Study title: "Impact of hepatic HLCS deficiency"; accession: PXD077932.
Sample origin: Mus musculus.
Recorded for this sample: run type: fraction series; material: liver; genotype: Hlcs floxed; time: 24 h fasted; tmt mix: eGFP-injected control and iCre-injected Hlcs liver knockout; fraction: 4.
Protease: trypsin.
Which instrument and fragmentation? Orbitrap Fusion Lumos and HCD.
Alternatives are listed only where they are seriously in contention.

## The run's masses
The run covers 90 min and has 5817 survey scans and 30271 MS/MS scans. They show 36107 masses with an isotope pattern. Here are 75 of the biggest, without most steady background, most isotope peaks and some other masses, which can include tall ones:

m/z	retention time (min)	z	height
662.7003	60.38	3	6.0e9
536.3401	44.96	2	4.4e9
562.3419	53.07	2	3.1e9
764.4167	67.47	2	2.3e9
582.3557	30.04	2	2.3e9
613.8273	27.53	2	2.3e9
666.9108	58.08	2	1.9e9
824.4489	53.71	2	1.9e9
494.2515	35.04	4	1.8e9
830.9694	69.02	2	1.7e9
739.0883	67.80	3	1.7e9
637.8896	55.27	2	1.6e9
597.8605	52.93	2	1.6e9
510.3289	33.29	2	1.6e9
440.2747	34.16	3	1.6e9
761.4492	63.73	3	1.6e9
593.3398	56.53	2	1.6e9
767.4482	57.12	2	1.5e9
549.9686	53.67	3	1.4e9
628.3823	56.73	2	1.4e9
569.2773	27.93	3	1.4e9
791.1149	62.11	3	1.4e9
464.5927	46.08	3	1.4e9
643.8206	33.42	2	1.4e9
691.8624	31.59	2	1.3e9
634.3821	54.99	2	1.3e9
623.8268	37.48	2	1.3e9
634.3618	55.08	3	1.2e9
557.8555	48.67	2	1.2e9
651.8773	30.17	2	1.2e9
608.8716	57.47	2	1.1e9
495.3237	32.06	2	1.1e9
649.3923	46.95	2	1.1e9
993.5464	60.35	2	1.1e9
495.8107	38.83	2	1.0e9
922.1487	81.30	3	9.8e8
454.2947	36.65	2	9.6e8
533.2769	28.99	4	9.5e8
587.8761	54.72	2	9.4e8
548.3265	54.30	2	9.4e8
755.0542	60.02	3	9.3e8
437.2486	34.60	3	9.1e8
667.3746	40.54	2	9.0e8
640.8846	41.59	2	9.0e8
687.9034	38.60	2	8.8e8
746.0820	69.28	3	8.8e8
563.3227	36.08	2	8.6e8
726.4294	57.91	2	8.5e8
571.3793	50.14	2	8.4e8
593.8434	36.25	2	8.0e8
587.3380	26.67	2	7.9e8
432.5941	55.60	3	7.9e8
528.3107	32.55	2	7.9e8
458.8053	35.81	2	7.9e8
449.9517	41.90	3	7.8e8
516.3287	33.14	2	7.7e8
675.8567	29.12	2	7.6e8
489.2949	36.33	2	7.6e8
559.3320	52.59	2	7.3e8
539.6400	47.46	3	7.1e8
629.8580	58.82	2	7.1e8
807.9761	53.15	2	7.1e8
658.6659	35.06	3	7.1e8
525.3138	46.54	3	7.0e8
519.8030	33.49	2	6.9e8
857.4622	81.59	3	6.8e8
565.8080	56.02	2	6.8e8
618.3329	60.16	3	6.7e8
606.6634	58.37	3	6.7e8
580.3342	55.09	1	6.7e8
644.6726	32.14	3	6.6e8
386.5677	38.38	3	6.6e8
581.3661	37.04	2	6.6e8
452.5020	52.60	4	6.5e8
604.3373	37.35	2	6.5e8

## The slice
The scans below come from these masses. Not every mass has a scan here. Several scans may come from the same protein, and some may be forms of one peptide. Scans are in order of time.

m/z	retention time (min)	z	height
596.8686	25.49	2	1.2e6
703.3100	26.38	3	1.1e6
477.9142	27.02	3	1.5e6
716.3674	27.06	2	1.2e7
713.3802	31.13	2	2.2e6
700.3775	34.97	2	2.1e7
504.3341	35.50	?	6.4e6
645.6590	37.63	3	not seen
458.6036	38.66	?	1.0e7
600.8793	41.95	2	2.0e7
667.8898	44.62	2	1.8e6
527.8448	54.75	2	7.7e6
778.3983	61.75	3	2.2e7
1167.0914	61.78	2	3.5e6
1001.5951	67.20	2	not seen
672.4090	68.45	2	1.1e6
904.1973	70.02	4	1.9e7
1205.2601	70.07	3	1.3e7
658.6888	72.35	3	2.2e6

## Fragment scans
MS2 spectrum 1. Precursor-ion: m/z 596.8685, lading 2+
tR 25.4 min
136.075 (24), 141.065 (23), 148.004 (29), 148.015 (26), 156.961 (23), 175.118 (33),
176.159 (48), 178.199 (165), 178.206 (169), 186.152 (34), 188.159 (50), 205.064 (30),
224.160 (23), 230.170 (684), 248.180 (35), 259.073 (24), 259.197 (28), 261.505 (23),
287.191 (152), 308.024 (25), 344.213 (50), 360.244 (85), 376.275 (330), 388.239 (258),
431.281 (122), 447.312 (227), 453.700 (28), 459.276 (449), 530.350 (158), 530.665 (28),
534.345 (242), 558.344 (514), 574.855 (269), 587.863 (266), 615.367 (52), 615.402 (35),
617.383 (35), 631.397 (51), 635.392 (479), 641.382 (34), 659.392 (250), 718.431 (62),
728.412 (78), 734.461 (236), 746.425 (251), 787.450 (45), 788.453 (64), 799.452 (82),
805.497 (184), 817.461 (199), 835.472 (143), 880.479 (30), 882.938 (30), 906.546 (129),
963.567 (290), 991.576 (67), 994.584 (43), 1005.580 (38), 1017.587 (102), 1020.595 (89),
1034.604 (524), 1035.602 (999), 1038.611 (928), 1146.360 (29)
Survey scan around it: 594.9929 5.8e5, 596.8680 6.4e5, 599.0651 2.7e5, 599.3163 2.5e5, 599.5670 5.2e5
Ions assigned:
ion	m/z
y1 +K[TMT6plex]	376.28
y2 +A	447.31
y3 +S	534.35
y4 +T	635.39
y5 +V	734.46
y6 +A	805.50
y7 +T	906.55
b1 +[TMT6plex]-G	287.19
b2 +T	388.24
b3 +A	459.28
b4 +V	558.34
b5 +T	659.39
b6 +S	746.43
b7 +A	817.46
y4-H2O	617.38
b5-H2O	641.38
b6-H2O	728.41
b7-H2O	799.45
a1	259.20
a2	360.24
a3	431.28
a4	530.35
a5	631.40
a6	718.43
p-H2O++	587.86
intact tag	230.17
Leading candidate: [TMT6plex]-GTAVTSAK[TMT6plex] (confident, 99%)

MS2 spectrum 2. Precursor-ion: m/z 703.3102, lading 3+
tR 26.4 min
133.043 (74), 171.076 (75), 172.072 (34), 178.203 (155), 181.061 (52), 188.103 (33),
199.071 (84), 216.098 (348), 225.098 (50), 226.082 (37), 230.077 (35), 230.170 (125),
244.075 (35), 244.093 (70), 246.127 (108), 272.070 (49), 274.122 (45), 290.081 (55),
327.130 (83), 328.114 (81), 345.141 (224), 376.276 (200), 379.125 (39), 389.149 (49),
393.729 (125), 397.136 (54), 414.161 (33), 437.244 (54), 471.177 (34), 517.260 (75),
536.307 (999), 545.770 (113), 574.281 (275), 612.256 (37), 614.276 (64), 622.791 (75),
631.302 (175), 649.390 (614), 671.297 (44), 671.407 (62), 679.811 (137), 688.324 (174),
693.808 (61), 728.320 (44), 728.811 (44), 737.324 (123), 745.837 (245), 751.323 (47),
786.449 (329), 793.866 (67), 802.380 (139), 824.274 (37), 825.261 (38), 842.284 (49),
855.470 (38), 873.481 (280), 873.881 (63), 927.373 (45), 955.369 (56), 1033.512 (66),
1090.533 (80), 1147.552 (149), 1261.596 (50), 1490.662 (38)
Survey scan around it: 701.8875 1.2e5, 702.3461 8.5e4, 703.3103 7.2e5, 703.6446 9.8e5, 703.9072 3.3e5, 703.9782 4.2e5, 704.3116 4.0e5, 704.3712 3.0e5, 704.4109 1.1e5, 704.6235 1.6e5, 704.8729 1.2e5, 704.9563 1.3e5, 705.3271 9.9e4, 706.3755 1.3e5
Ions assigned:
ion	m/z
y1 +K[TMT6plex]	376.28
y2 +C[Carbamidomethyl]	536.31
y3 +I	649.39
y4 +H	786.45
y4++	393.73
y5 +S	873.48
y5++	437.24
y6 +C[Carbamidomethyl]	1033.51
y6++	517.26
y7 +G	1090.53
y7++	545.77
y8 +G	1147.55
y8++	574.28
y9 +N	1261.60
y9++	631.30
y10++ +N	688.32
y11 +D	1490.66
y11++	745.84
y12++ +L	802.38
b2 +TN	216.10
b3 +E	345.14
y5-H2O	855.47
y9-NH3++	622.79
y10-NH3++	679.81
y11-NH3++	737.32
y12-NH3++	793.87
y13-NH3++	873.88
b2-NH3	199.07
b3-H2O	327.13
b3-NH3	328.11
a2	188.10
int NG	172.07
int SH	225.10
int NE-H2O	226.08
int DN	230.08
int NE	244.09
int C[Carbamidomethyl]L-CO	246.13
int EC[Carbamidomethyl]-H2O	272.07
int C[Carbamidomethyl]L	274.12
int EC[Carbamidomethyl]	290.08
int C[Carbamidomethyl]LD	389.15
immonium C(cam)	133.04
intact tag	230.17
Leading candidate: TNEC[Carbamidomethyl]LDNNGGC[Carbamidomethyl]SHIC[Carbamidomethyl]K[TMT6plex] (confident, 99%)

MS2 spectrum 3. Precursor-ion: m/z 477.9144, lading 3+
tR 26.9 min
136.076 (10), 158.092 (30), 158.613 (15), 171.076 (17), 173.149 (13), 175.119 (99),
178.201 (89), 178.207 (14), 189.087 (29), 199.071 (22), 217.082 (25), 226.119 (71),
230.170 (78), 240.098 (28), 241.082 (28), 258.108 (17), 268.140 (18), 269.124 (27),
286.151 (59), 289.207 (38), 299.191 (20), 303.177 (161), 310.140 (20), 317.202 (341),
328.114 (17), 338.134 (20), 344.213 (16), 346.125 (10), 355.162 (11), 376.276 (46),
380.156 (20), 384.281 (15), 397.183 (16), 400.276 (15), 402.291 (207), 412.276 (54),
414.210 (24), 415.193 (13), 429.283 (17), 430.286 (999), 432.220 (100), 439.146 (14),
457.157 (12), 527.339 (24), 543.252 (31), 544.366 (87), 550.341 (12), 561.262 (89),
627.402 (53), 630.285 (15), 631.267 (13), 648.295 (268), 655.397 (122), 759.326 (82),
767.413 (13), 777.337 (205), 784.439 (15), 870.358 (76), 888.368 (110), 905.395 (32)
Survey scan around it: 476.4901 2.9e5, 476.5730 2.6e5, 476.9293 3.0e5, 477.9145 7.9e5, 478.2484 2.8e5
Ions assigned:
ion	m/z
y1 +R	175.12
y2 +Q	303.18
y3 +E	432.22
y4 +E	561.26
y5 +S	648.30
y6 +E	777.34
y7 +Q	905.40
b1 +[TMT6plex]-S	317.20
b2 +L	430.29
b3 +P	527.34
b4 +Q	655.40
b5 +E	784.44
y1-NH3	158.09
y2-NH3	286.15
y3-H2O	414.21
y3-NH3	415.19
y4-H2O	543.25
y5-H2O	630.29
y5-NH3	631.27
y6-H2O	759.33
y7-NH3	888.37
b2-H2O	412.28
b5-NH3	767.41
a1	289.21
a2	402.29
a4	627.40
int ES-CO	189.09
int ES-H2O	199.07
int ES	217.08
int PQ	226.12
int QE-H2O	240.10
int QE	258.11
int ESE-H2O	328.11
int ESE	346.13
int PQE	355.16
intact tag	230.17
Leading candidate: [TMT6plex]-SLPQESEEQR (confident, 99%)

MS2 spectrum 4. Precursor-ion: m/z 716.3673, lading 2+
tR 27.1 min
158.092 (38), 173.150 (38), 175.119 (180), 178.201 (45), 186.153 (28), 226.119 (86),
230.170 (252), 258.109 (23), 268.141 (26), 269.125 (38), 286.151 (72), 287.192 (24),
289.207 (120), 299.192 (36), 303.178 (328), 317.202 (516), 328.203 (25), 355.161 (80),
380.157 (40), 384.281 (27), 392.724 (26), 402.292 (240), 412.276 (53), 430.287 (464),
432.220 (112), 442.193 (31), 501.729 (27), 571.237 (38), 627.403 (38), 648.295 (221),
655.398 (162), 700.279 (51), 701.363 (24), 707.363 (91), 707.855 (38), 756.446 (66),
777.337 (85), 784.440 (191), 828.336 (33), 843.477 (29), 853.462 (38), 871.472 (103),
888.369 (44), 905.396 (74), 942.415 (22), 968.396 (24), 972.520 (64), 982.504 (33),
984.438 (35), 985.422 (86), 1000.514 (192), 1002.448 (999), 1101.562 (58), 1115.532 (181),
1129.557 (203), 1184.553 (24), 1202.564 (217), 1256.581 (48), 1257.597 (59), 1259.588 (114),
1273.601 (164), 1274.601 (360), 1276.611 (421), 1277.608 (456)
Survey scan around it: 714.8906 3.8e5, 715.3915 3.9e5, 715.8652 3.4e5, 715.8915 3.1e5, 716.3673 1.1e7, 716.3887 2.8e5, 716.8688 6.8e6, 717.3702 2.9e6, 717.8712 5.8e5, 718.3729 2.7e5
Same neutral mass as scan 3, in a different charge state and at about the same time. Shared peaks include scan 3's b4, b5, y1, y2, y3, y5, y6 and y7.
Ions assigned:
ion	m/z
y1 +R	175.12
y2 +Q	303.18
y3 +E	432.22
y5 +SE	648.30
y6 +E	777.34
y7 +Q	905.40
y8 +P	1002.45
y8++	501.73
y9 +L	1115.53
b1 +[TMT6plex]-S	317.20
b2 +L	430.29
b4 +PQ	655.40
b5 +E	784.44
b6 +S	871.47
b7 +E	1000.51
b8 +E	1129.56
y1-NH3	158.09
y2-NH3	286.15
y7-NH3	888.37
y8-H2O	984.44
y8-NH3	985.42
b2-H2O	412.28
b6-H2O	853.46
b7-H2O	982.50
a1	289.21
a2	402.29
a4	627.40
a5	756.45
a6	843.48
a7	972.52
a8	1101.56
p-H2O++	707.36
p-NH3++	707.86
int PQ	226.12
int QE	258.11
int PQE	355.16
int PQES	442.19
int PQESE	571.24
int PQESEE	700.28
intact tag	230.17
Leading candidate: [TMT6plex]-SLPQESEEQR (confident, 99%)

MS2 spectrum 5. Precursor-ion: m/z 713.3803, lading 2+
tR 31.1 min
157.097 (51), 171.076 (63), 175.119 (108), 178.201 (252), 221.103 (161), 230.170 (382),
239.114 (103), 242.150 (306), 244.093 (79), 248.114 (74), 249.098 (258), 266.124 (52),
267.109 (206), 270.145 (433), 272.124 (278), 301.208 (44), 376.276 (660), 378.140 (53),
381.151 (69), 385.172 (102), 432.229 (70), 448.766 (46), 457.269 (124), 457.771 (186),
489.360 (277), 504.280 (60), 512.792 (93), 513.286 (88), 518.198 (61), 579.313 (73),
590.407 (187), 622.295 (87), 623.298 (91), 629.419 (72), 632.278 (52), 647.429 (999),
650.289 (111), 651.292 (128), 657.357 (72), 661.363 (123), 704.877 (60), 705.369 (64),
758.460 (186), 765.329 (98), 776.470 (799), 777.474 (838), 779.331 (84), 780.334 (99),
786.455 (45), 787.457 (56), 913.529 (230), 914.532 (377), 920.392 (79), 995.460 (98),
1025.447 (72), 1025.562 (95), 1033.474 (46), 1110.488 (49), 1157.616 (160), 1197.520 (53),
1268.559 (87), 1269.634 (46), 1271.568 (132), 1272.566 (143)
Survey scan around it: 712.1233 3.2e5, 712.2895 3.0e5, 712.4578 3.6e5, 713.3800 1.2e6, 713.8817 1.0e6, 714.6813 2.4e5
Ions assigned:
ion	m/z
y1 +K[TMT6plex]	376.28
y2 +I	489.36
y3 +T	590.41
y4 +G	647.43
y5 +E	776.47
y6 +H	913.53
y6++	457.27
b2 +[Acetyl]-AG	171.08
b3 +V	270.15
b4 +D	385.17
b6 +QH	650.29
b7 +E	779.33
y4-H2O	629.42
y5-H2O	758.46
b6-H2O	632.28
a3	242.15
a6	622.30
int GV	157.10
int HE-CO	239.11
int DQ	244.09
int HE-H2O	249.10
int QH	266.12
int HE	267.11
int GVD	272.12
int DQH	381.15
intact tag	230.17
Leading candidate: [Acetyl]-AGVDQHEGTIK[TMT6plex] (confident, 99%)

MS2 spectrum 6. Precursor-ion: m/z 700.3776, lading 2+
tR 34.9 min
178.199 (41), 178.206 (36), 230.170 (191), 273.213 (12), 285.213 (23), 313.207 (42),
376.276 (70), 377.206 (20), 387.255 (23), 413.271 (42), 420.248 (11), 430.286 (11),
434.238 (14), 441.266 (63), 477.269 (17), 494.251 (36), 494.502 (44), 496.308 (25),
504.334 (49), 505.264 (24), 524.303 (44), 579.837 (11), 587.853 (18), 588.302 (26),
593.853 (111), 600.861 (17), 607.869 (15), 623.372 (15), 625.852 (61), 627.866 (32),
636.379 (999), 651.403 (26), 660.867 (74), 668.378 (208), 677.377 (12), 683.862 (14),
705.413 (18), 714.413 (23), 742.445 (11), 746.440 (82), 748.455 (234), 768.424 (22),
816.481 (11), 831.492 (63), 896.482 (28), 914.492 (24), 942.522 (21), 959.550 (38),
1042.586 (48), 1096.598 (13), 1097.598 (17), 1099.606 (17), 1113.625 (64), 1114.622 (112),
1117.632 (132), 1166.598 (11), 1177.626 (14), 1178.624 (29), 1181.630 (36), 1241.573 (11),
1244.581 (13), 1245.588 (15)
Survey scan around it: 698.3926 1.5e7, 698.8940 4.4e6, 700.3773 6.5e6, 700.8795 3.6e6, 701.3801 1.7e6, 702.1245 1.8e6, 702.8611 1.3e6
Ions assigned:
ion	m/z
y1 +K[TMT6plex]	376.28
y2 +Q	504.33
y3 +F	651.40
y4 +P	748.46
b1 +[TMT6plex]-M[Oxidation]	377.21
b2 +Q	505.26
y5-CH4SO	831.49
y6-CH4SO	959.55
b2-CH4SO	441.27
b3-CH4SO	588.30
a2	477.27
p-CH4SO++	668.38
intact tag	230.17
Leading candidate: [TMT6plex]-M[Oxidation]QM[Oxidation]PFQK[TMT6plex] (fairly confident, 90%)

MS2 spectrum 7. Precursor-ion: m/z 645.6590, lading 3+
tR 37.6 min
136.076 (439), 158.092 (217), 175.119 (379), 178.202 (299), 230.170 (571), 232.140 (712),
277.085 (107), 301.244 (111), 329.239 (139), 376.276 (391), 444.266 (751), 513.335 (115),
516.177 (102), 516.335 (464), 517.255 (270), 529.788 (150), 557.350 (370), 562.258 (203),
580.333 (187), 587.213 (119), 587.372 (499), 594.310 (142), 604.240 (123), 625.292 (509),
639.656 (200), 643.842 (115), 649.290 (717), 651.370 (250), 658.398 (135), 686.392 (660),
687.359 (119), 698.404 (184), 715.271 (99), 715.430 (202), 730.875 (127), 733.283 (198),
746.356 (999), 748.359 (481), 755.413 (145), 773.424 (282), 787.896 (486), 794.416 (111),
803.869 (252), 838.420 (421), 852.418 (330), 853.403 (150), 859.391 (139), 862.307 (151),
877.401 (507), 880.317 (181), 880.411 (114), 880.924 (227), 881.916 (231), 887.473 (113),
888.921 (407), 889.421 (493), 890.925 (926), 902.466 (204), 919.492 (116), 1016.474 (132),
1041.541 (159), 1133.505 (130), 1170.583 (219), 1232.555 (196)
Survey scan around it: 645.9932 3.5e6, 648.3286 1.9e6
Ions assigned:
ion	m/z
y1 +R	175.12
y2 +G	232.14
y5 +SNE	562.26
y6 +S	649.29
y7 +V	748.36
y8 +E	877.40
y9++ +R	517.26
y11++ +SE	625.29
y13++ +LE	746.36
y14++ +D	803.87
b1 +[TMT6plex]-V	329.24
b2 +D	444.27
b3 +L	557.35
b4 +E	686.39
b5 +S	773.42
b6 +E	902.47
b7++ +R	529.79
b8++ +E	594.31
b9++ +V	643.84
b10++ +S	687.36
b11++ +S	730.88
b12++ +N	787.90
b13++ +E	852.42
b14++ +G	880.92
y1-NH3	158.09
y8-H2O	859.39
y9-NH3	1016.47
y11-NH3	1232.56
b5-H2O	755.41
b7-NH3	1041.54
b8-NH3	1170.58
a1	301.24
a4	658.40
p-H2O+++	639.66
intact tag	230.17
Leading candidate: [TMT6plex]-VDLESEREVSSNEGR (confident, 99%)

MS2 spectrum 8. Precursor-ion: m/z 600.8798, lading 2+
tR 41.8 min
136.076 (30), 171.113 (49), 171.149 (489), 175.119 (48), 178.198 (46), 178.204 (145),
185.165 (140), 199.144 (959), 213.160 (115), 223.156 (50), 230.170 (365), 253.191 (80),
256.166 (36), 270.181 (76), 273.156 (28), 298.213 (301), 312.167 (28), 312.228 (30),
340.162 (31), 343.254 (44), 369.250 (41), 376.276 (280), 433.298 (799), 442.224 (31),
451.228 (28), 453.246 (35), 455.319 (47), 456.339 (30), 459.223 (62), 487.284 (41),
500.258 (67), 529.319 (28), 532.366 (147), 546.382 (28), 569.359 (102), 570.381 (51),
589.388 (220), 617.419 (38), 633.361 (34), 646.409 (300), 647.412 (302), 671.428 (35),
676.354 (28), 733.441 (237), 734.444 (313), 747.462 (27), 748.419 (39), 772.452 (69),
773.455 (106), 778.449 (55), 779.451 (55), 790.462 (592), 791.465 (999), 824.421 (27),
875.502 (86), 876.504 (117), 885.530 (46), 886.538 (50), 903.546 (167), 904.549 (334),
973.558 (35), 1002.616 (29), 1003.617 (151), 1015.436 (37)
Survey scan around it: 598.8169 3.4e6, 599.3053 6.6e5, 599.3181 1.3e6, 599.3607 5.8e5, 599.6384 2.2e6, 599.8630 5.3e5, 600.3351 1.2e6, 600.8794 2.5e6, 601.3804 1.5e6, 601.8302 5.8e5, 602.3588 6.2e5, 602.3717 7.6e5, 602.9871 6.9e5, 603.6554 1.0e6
Ions assigned:
ion	m/z
y1 +K[TMT6plex]	376.28
y2 +G	433.30
y3 +V	532.37
y4 +G	589.39
y5 +G	646.41
y6 +S	733.44
y7 +G	790.46
y8 +L	903.55
y9 +V	1002.62
b2 +VV	199.14
b3 +V	298.21
y7-H2O	772.45
y8-H2O	885.53
a2	171.15
int LG	171.11
int VL-CO	185.17
int VL	213.16
int VLG	270.18
int VVL	312.23
int VVLG	369.25
intact tag	230.17
y8-H2O isotope	886.54
Leading candidate: VVVLGSGGVGK[TMT6plex] (confident, 99%)

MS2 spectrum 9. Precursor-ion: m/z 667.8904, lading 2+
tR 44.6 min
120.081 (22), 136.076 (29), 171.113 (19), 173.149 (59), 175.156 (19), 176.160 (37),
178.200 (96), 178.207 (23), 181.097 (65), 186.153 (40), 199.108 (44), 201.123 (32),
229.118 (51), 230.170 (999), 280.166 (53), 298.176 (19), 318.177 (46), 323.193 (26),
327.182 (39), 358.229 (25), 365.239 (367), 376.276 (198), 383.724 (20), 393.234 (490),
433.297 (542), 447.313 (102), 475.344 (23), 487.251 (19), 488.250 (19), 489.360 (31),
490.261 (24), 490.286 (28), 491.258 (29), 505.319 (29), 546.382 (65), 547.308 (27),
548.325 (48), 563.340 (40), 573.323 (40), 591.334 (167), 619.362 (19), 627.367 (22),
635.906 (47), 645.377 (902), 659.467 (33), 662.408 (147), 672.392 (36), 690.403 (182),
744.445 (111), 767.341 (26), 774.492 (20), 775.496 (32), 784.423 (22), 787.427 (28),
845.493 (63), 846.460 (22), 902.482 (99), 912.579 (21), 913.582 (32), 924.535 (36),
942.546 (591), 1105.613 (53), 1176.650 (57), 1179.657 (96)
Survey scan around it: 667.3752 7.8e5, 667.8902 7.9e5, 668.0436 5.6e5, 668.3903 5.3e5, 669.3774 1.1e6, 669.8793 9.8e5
Ions assigned:
ion	m/z
y1 +K[TMT6plex]	376.28
y2 +G	433.30
y3 +D	548.33
y4 +P	645.38
y4++	323.19
y5 +V	744.45
y6 +T	845.49
y7 +P	942.55
b1 +[TMT6plex]-Y	393.23
b2 +P	490.29
b3 +T	591.33
b4 +V	690.40
b6 +PD	902.48
y4-H2O	627.37
y7-H2O	924.54
b3-H2O	573.32
b4-H2O	672.39
a1	365.24
a3	563.34
a4	662.41
int PT-CO	171.11
int PT-H2O	181.10
int PT	199.11
int TV	201.12
int PTV-H2O	280.17
int PTV	298.18
immonium Y	136.08
intact tag	230.17
Leading candidate: [TMT6plex]-YPTVPDGK[TMT6plex] (confident, 99%)

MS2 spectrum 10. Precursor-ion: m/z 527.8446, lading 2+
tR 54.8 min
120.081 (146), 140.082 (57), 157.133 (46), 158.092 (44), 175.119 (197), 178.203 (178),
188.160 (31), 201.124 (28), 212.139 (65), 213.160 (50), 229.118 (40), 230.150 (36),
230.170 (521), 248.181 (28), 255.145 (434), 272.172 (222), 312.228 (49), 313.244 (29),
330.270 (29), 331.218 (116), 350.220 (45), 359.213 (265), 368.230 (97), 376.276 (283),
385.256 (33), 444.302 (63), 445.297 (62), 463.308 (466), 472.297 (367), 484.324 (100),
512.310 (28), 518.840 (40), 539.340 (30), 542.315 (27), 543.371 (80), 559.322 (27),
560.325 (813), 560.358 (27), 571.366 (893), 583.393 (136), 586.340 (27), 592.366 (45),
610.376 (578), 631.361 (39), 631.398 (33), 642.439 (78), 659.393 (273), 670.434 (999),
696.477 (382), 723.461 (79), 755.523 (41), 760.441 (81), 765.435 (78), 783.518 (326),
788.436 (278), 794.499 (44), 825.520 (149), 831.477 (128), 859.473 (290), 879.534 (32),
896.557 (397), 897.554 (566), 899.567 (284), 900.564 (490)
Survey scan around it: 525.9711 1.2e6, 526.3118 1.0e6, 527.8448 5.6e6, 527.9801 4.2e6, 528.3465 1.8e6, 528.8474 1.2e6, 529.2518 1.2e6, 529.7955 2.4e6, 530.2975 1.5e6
Ions assigned:
ion	m/z
y1 +R	175.12
y2 +P	272.17
y3 +L	385.26
y4 +V	484.32
y5 +V	583.39
y6 +L	696.48
b1 +[TMT6plex]-E	359.21
b2 +L	472.30
b3 +V	571.37
b4 +V	670.43
b5 +L	783.52
y1-NH3	158.09
y2-NH3	255.15
y3-NH3	368.23
a1	331.22
a2	444.30
a3	543.37
a4	642.44
a5	755.52
p-H2O++	518.84
int LV	213.16
int LVV	312.23
intact tag	230.17
Leading candidate: [TMT6plex]-ELVVLPR (confident, 99%)

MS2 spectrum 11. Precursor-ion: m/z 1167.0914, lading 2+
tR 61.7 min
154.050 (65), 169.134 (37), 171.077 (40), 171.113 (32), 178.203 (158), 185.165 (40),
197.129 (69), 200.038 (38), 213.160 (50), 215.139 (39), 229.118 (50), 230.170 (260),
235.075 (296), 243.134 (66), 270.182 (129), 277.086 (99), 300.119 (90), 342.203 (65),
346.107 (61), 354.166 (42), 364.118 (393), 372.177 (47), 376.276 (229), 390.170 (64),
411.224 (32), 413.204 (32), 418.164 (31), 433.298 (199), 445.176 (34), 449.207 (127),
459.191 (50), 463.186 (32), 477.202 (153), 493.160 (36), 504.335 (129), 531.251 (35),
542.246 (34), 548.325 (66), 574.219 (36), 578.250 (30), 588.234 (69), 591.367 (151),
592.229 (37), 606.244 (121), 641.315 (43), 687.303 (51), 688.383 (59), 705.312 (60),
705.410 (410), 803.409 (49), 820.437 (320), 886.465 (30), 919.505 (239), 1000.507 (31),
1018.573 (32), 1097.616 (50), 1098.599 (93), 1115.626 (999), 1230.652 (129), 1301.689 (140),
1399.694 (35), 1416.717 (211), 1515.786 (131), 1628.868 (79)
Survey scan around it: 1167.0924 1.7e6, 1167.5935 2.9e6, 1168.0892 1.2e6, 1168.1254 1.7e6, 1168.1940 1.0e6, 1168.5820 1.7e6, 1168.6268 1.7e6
Ions assigned:
ion	m/z
y1 +K[TMT6plex]	376.28
y2 +Q	504.34
y3 +S	591.37
y4 +N	705.41
y5 +D	820.44
y6 +V	919.51
y7 +V	1018.57
y8 +P	1115.63
y9 +D	1230.65
y10 +A	1301.69
y11 +D	1416.72
y12 +V	1515.79
y13 +L	1628.87
b2 +SM[Oxidation]	235.08
b3 +E	364.12
b4 +I	477.20
b5 +E	606.24
b6 +V	705.31
y4-NH3	688.38
y5-NH3	803.41
y8-H2O	1097.62
y8-NH3	1098.60
y11-NH3	1399.69
b2-CH4SO	171.08
b3-CH4SO	300.12
b3-H2O	346.11
b4-CH4SO	413.20
b4-H2O	459.19
b5-CH4SO	542.25
b5-H2O	588.23
b6-CH4SO	641.32
b6-H2O	687.30
a4	449.21
a5	578.25
int PV-CO	169.13
int VL-CO	185.17
int PV	197.13
int VL	213.16
int EI-CO	215.14
int EV	229.12
int EI	243.13
int M[Oxidation]E	277.09
int IEV	342.20
int EIE-H2O	354.17
int EIE	372.18
int M[Oxidation]EI	390.17
int DPVV	411.22
intact tag	230.17
Leading candidate: SM[Oxidation]EIEVLVDADPVVDNSQK[TMT6plex] (confident, 99%)

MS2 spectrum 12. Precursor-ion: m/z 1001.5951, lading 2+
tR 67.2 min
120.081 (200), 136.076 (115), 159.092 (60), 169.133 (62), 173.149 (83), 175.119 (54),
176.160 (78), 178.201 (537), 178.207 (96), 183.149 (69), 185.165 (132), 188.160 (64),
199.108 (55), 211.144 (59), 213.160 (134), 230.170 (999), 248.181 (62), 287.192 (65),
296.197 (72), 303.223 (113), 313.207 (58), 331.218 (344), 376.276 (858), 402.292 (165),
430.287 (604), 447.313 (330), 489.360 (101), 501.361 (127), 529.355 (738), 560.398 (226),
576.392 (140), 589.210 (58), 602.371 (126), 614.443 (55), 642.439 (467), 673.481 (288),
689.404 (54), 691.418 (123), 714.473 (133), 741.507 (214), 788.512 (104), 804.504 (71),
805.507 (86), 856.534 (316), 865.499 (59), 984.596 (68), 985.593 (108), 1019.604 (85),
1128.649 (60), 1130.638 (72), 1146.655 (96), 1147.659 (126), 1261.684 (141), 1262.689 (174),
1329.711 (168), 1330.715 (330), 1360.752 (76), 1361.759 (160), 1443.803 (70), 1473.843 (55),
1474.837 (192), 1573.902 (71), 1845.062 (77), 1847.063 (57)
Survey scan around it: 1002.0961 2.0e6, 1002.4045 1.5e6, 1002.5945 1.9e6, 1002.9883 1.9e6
Ions assigned:
ion	m/z
y1 +K[TMT6plex]	376.28
y2 +A	447.31
y3 +L	560.40
y4 +I	673.48
y5 +D	788.51
y8 +QTE	1146.66
y9 +D	1261.68
y10 +V	1360.75
y11 +L	1473.84
b1 +[TMT6plex]-T	331.22
b2 +V	430.29
b3 +V	529.36
b4 +L	642.44
b5 +V	741.51
b6 +D	856.53
b7 +Q	984.60
b10 +TED	1329.71
y8-H2O	1128.65
a1	303.22
a2	402.29
a3	501.36
a4	614.44
int VL-CO	185.17
int VL	213.16
intact tag	230.17
y8 isotope	1147.66
y9 isotope	1262.69
Leading candidate: [TMT6plex]-TVVLVDQTEDILAK[TMT6plex] (confident, 99%)

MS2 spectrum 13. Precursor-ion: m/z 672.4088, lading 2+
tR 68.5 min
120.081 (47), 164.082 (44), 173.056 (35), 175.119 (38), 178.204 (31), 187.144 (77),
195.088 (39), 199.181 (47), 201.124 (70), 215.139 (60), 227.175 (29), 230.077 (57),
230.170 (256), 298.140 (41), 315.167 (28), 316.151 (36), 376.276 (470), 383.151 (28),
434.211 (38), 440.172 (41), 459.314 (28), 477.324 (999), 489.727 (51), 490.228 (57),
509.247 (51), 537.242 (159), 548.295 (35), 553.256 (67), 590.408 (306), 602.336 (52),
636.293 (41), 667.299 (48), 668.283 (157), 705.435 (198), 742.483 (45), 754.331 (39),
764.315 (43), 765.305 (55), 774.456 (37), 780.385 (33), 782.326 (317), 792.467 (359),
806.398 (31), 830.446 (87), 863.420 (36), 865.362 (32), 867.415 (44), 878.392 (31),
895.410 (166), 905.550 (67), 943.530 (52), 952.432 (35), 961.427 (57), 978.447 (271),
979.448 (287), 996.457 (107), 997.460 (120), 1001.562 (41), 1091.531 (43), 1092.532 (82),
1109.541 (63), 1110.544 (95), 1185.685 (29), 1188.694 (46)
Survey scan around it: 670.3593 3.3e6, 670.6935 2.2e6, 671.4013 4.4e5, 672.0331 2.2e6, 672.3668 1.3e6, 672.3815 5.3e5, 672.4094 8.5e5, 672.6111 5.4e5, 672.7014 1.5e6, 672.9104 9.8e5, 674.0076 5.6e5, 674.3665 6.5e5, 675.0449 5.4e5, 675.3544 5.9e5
Ions assigned:
ion	m/z
y1 +R	175.12
y6	742.48
y9 +GSD	1001.56
b4	602.34
b6 +VE	830.45
b7 +L	943.53
a3	459.31
intact tag	230.17
Leading candidate: [TMT6plex]-LGSDVELLLR (fairly confident, 90%)

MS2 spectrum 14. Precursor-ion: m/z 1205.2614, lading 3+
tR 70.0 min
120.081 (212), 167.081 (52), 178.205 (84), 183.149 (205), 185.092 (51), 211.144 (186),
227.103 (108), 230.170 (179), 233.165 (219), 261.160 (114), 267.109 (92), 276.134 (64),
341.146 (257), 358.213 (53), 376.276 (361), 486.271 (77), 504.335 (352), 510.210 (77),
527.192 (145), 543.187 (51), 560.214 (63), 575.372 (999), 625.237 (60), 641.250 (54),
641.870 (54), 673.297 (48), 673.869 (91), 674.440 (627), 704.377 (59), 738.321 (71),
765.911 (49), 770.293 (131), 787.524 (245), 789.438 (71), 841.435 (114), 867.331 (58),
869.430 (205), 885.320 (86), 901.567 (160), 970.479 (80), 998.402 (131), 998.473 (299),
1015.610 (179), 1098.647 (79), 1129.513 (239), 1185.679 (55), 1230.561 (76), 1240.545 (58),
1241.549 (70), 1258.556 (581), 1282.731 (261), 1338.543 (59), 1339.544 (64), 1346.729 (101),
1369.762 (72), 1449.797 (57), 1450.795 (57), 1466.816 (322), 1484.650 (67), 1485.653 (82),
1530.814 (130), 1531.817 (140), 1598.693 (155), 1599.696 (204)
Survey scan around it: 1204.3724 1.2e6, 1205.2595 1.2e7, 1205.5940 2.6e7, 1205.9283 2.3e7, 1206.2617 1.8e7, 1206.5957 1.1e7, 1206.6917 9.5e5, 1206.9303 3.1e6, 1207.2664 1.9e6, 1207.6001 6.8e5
Ions assigned:
ion	m/z
y1 +K[TMT6plex]	376.28
y2 +Q	504.34
y3 +A	575.37
y4 +V	674.44
y5 +L	787.52
y6 +N	901.57
y7 +N	1015.61
y10 +PSM[Oxidation]	1346.73
y10++	673.87
y12 +PS	1530.81
y12++	765.91
b2 +FI	261.16
b7	869.43
b8 +E	998.47
b9 +M	1129.51
b10 +E	1258.56
b12 +PE	1484.65
b13 +N	1598.69
y8-CH4SO	1098.65
y9-CH4SO	1185.68
y10-CH4SO	1282.73
y10-CH4SO++	641.87
y11-CH4SO	1369.76
y12-CH4SO	1466.82
b10-H2O	1240.55
a2	233.17
a7	841.44
a8	970.48
a10	1230.56
int PS-H2O	167.08
int PL-CO	183.15
int PS	185.09
int PL	211.14
int EP	227.10
int HE	267.11
int FQ	276.13
int PEN	341.15
int PLF	358.21
int PLFQ	486.27
int GWHE	510.21
int HEME	527.19
int PSM[Oxidation]NN	560.21
int PSM[Oxidation]NNL	673.30
immonium F	120.08
intact tag	230.17
b10-H2O isotope	1241.55
b12 isotope	1485.65
y12 isotope	1531.82
b13 isotope	1599.70
Leading candidate: FILDGWHEMEPENPLFQPSPSM[Oxidation]NNLVAQK[TMT6plex] (fairly confident, 95%)

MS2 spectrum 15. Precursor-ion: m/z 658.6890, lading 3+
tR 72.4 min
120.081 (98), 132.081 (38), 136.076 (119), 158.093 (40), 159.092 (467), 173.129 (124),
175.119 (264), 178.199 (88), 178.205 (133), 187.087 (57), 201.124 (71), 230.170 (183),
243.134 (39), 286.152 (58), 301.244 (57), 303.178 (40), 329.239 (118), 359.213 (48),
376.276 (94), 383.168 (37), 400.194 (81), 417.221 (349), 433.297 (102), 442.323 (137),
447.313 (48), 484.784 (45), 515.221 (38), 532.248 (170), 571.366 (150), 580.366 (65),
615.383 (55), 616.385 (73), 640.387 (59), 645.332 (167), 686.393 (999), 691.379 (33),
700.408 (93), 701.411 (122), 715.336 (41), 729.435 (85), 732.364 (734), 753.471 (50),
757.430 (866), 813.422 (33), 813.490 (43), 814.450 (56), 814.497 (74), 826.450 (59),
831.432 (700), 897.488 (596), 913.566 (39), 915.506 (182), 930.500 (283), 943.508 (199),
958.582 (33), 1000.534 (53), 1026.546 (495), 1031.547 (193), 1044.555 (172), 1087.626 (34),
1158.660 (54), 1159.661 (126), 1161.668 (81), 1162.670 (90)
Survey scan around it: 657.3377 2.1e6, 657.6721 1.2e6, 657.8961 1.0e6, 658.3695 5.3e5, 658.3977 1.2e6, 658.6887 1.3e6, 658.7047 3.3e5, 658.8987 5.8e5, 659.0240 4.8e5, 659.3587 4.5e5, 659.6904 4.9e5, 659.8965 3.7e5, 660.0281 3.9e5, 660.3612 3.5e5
Ions assigned:
ion	m/z
y1 +R	175.12
y2 +Q	303.18
y3 +N	417.22
y4 +D	532.25
y5 +L	645.33
y6 +S	732.36
y7 +V	831.43
y8 +V	930.50
y9 +T	1031.55
b1 +[TMT6plex]-V	329.24
b2 +L	442.32
b3 +E	571.37
b4 +D	686.39
b5 +A	757.43
b6 +W	943.51
b7 +T	1044.56
y1-NH3	158.09
y2-NH3	286.15
y3-NH3	400.19
y4-NH3	515.22
y6-NH3	715.34
y7-H2O	813.42
b7-H2O	1026.55
a1	301.24
a5	729.44
int TV-CO	173.13
int TV	201.12
int LE	243.13
immonium W	159.09
intact tag	230.17
Leading candidate: [TMT6plex]-VLEDAWTVVSLDNQR (confident, 99%)

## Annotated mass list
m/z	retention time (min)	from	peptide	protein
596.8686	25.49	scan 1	[TMT6plex]-GTAVTSAK[TMT6plex]	Bphl
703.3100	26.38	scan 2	TNEC[Carbamidomethyl]LDNNGGC[Carbamidomethyl]SHIC[Carbamidomethyl]K[TMT6plex]	Ldlr
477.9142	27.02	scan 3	[TMT6plex]-SLPQESEEQR	Ddrgk1
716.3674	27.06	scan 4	[TMT6plex]-SLPQESEEQR	Ddrgk1
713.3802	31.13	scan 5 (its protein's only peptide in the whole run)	[Acetyl]-AGVDQHEGTIK[TMT6plex]	Abhd14b (rests on one peptide)
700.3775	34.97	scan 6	[TMT6plex]-M[Oxidation]QM[Oxidation]PFQK[TMT6plex]	Lgals9
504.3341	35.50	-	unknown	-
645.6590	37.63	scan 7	[TMT6plex]-VDLESEREVSSNEGR	Rap2a
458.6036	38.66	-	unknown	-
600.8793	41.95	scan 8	VVVLGSGGVGK[TMT6plex]	Rap2a (or a close relative)
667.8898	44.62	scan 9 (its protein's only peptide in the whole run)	[TMT6plex]-YPTVPDGK[TMT6plex]	Plod1 (rests on one peptide)
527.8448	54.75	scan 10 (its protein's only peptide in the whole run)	[TMT6plex]-ELVVLPR	Mob2 (rests on one peptide)
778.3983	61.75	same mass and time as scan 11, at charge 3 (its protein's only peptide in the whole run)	SM[Oxidation]EIEVLVDADPVVDNSQK[TMT6plex]	Acot7 (rests on one peptide)
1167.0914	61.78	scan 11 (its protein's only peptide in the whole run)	SM[Oxidation]EIEVLVDADPVVDNSQK[TMT6plex]	Acot7 (rests on one peptide)
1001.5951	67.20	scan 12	[TMT6plex]-TVVLVDQTEDILAK[TMT6plex]	Hadh
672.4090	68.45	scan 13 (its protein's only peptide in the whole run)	[TMT6plex]-LGSDVELLLR	Lyrm7 (rests on one peptide)
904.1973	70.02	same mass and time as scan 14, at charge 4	FILDGWHEMEPENPLFQPSPSM[Oxidation]NNLVAQK[TMT6plex]	Hadh
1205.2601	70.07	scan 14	FILDGWHEMEPENPLFQPSPSM[Oxidation]NNLVAQK[TMT6plex]	Hadh
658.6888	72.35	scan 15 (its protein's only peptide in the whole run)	[TMT6plex]-VLEDAWTVVSLDNQR	Metap1d (rests on one peptide)

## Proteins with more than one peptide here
- Scans 7 and 8: 2 peptides of Ras-related protein Rap-2a (Rap2a, Q80ZJ1). These scans cover residues 6-16 and 118-132 of its 183 residues. 1 of the peptides could also come from a close relative.
- Scans 12 and 14: 2 peptides of Hydroxyacyl-coenzyme A dehydrogenase, mitochondrial (Hadh, Q61425). These scans cover residues 52-65 and 272-300 of its 314 residues.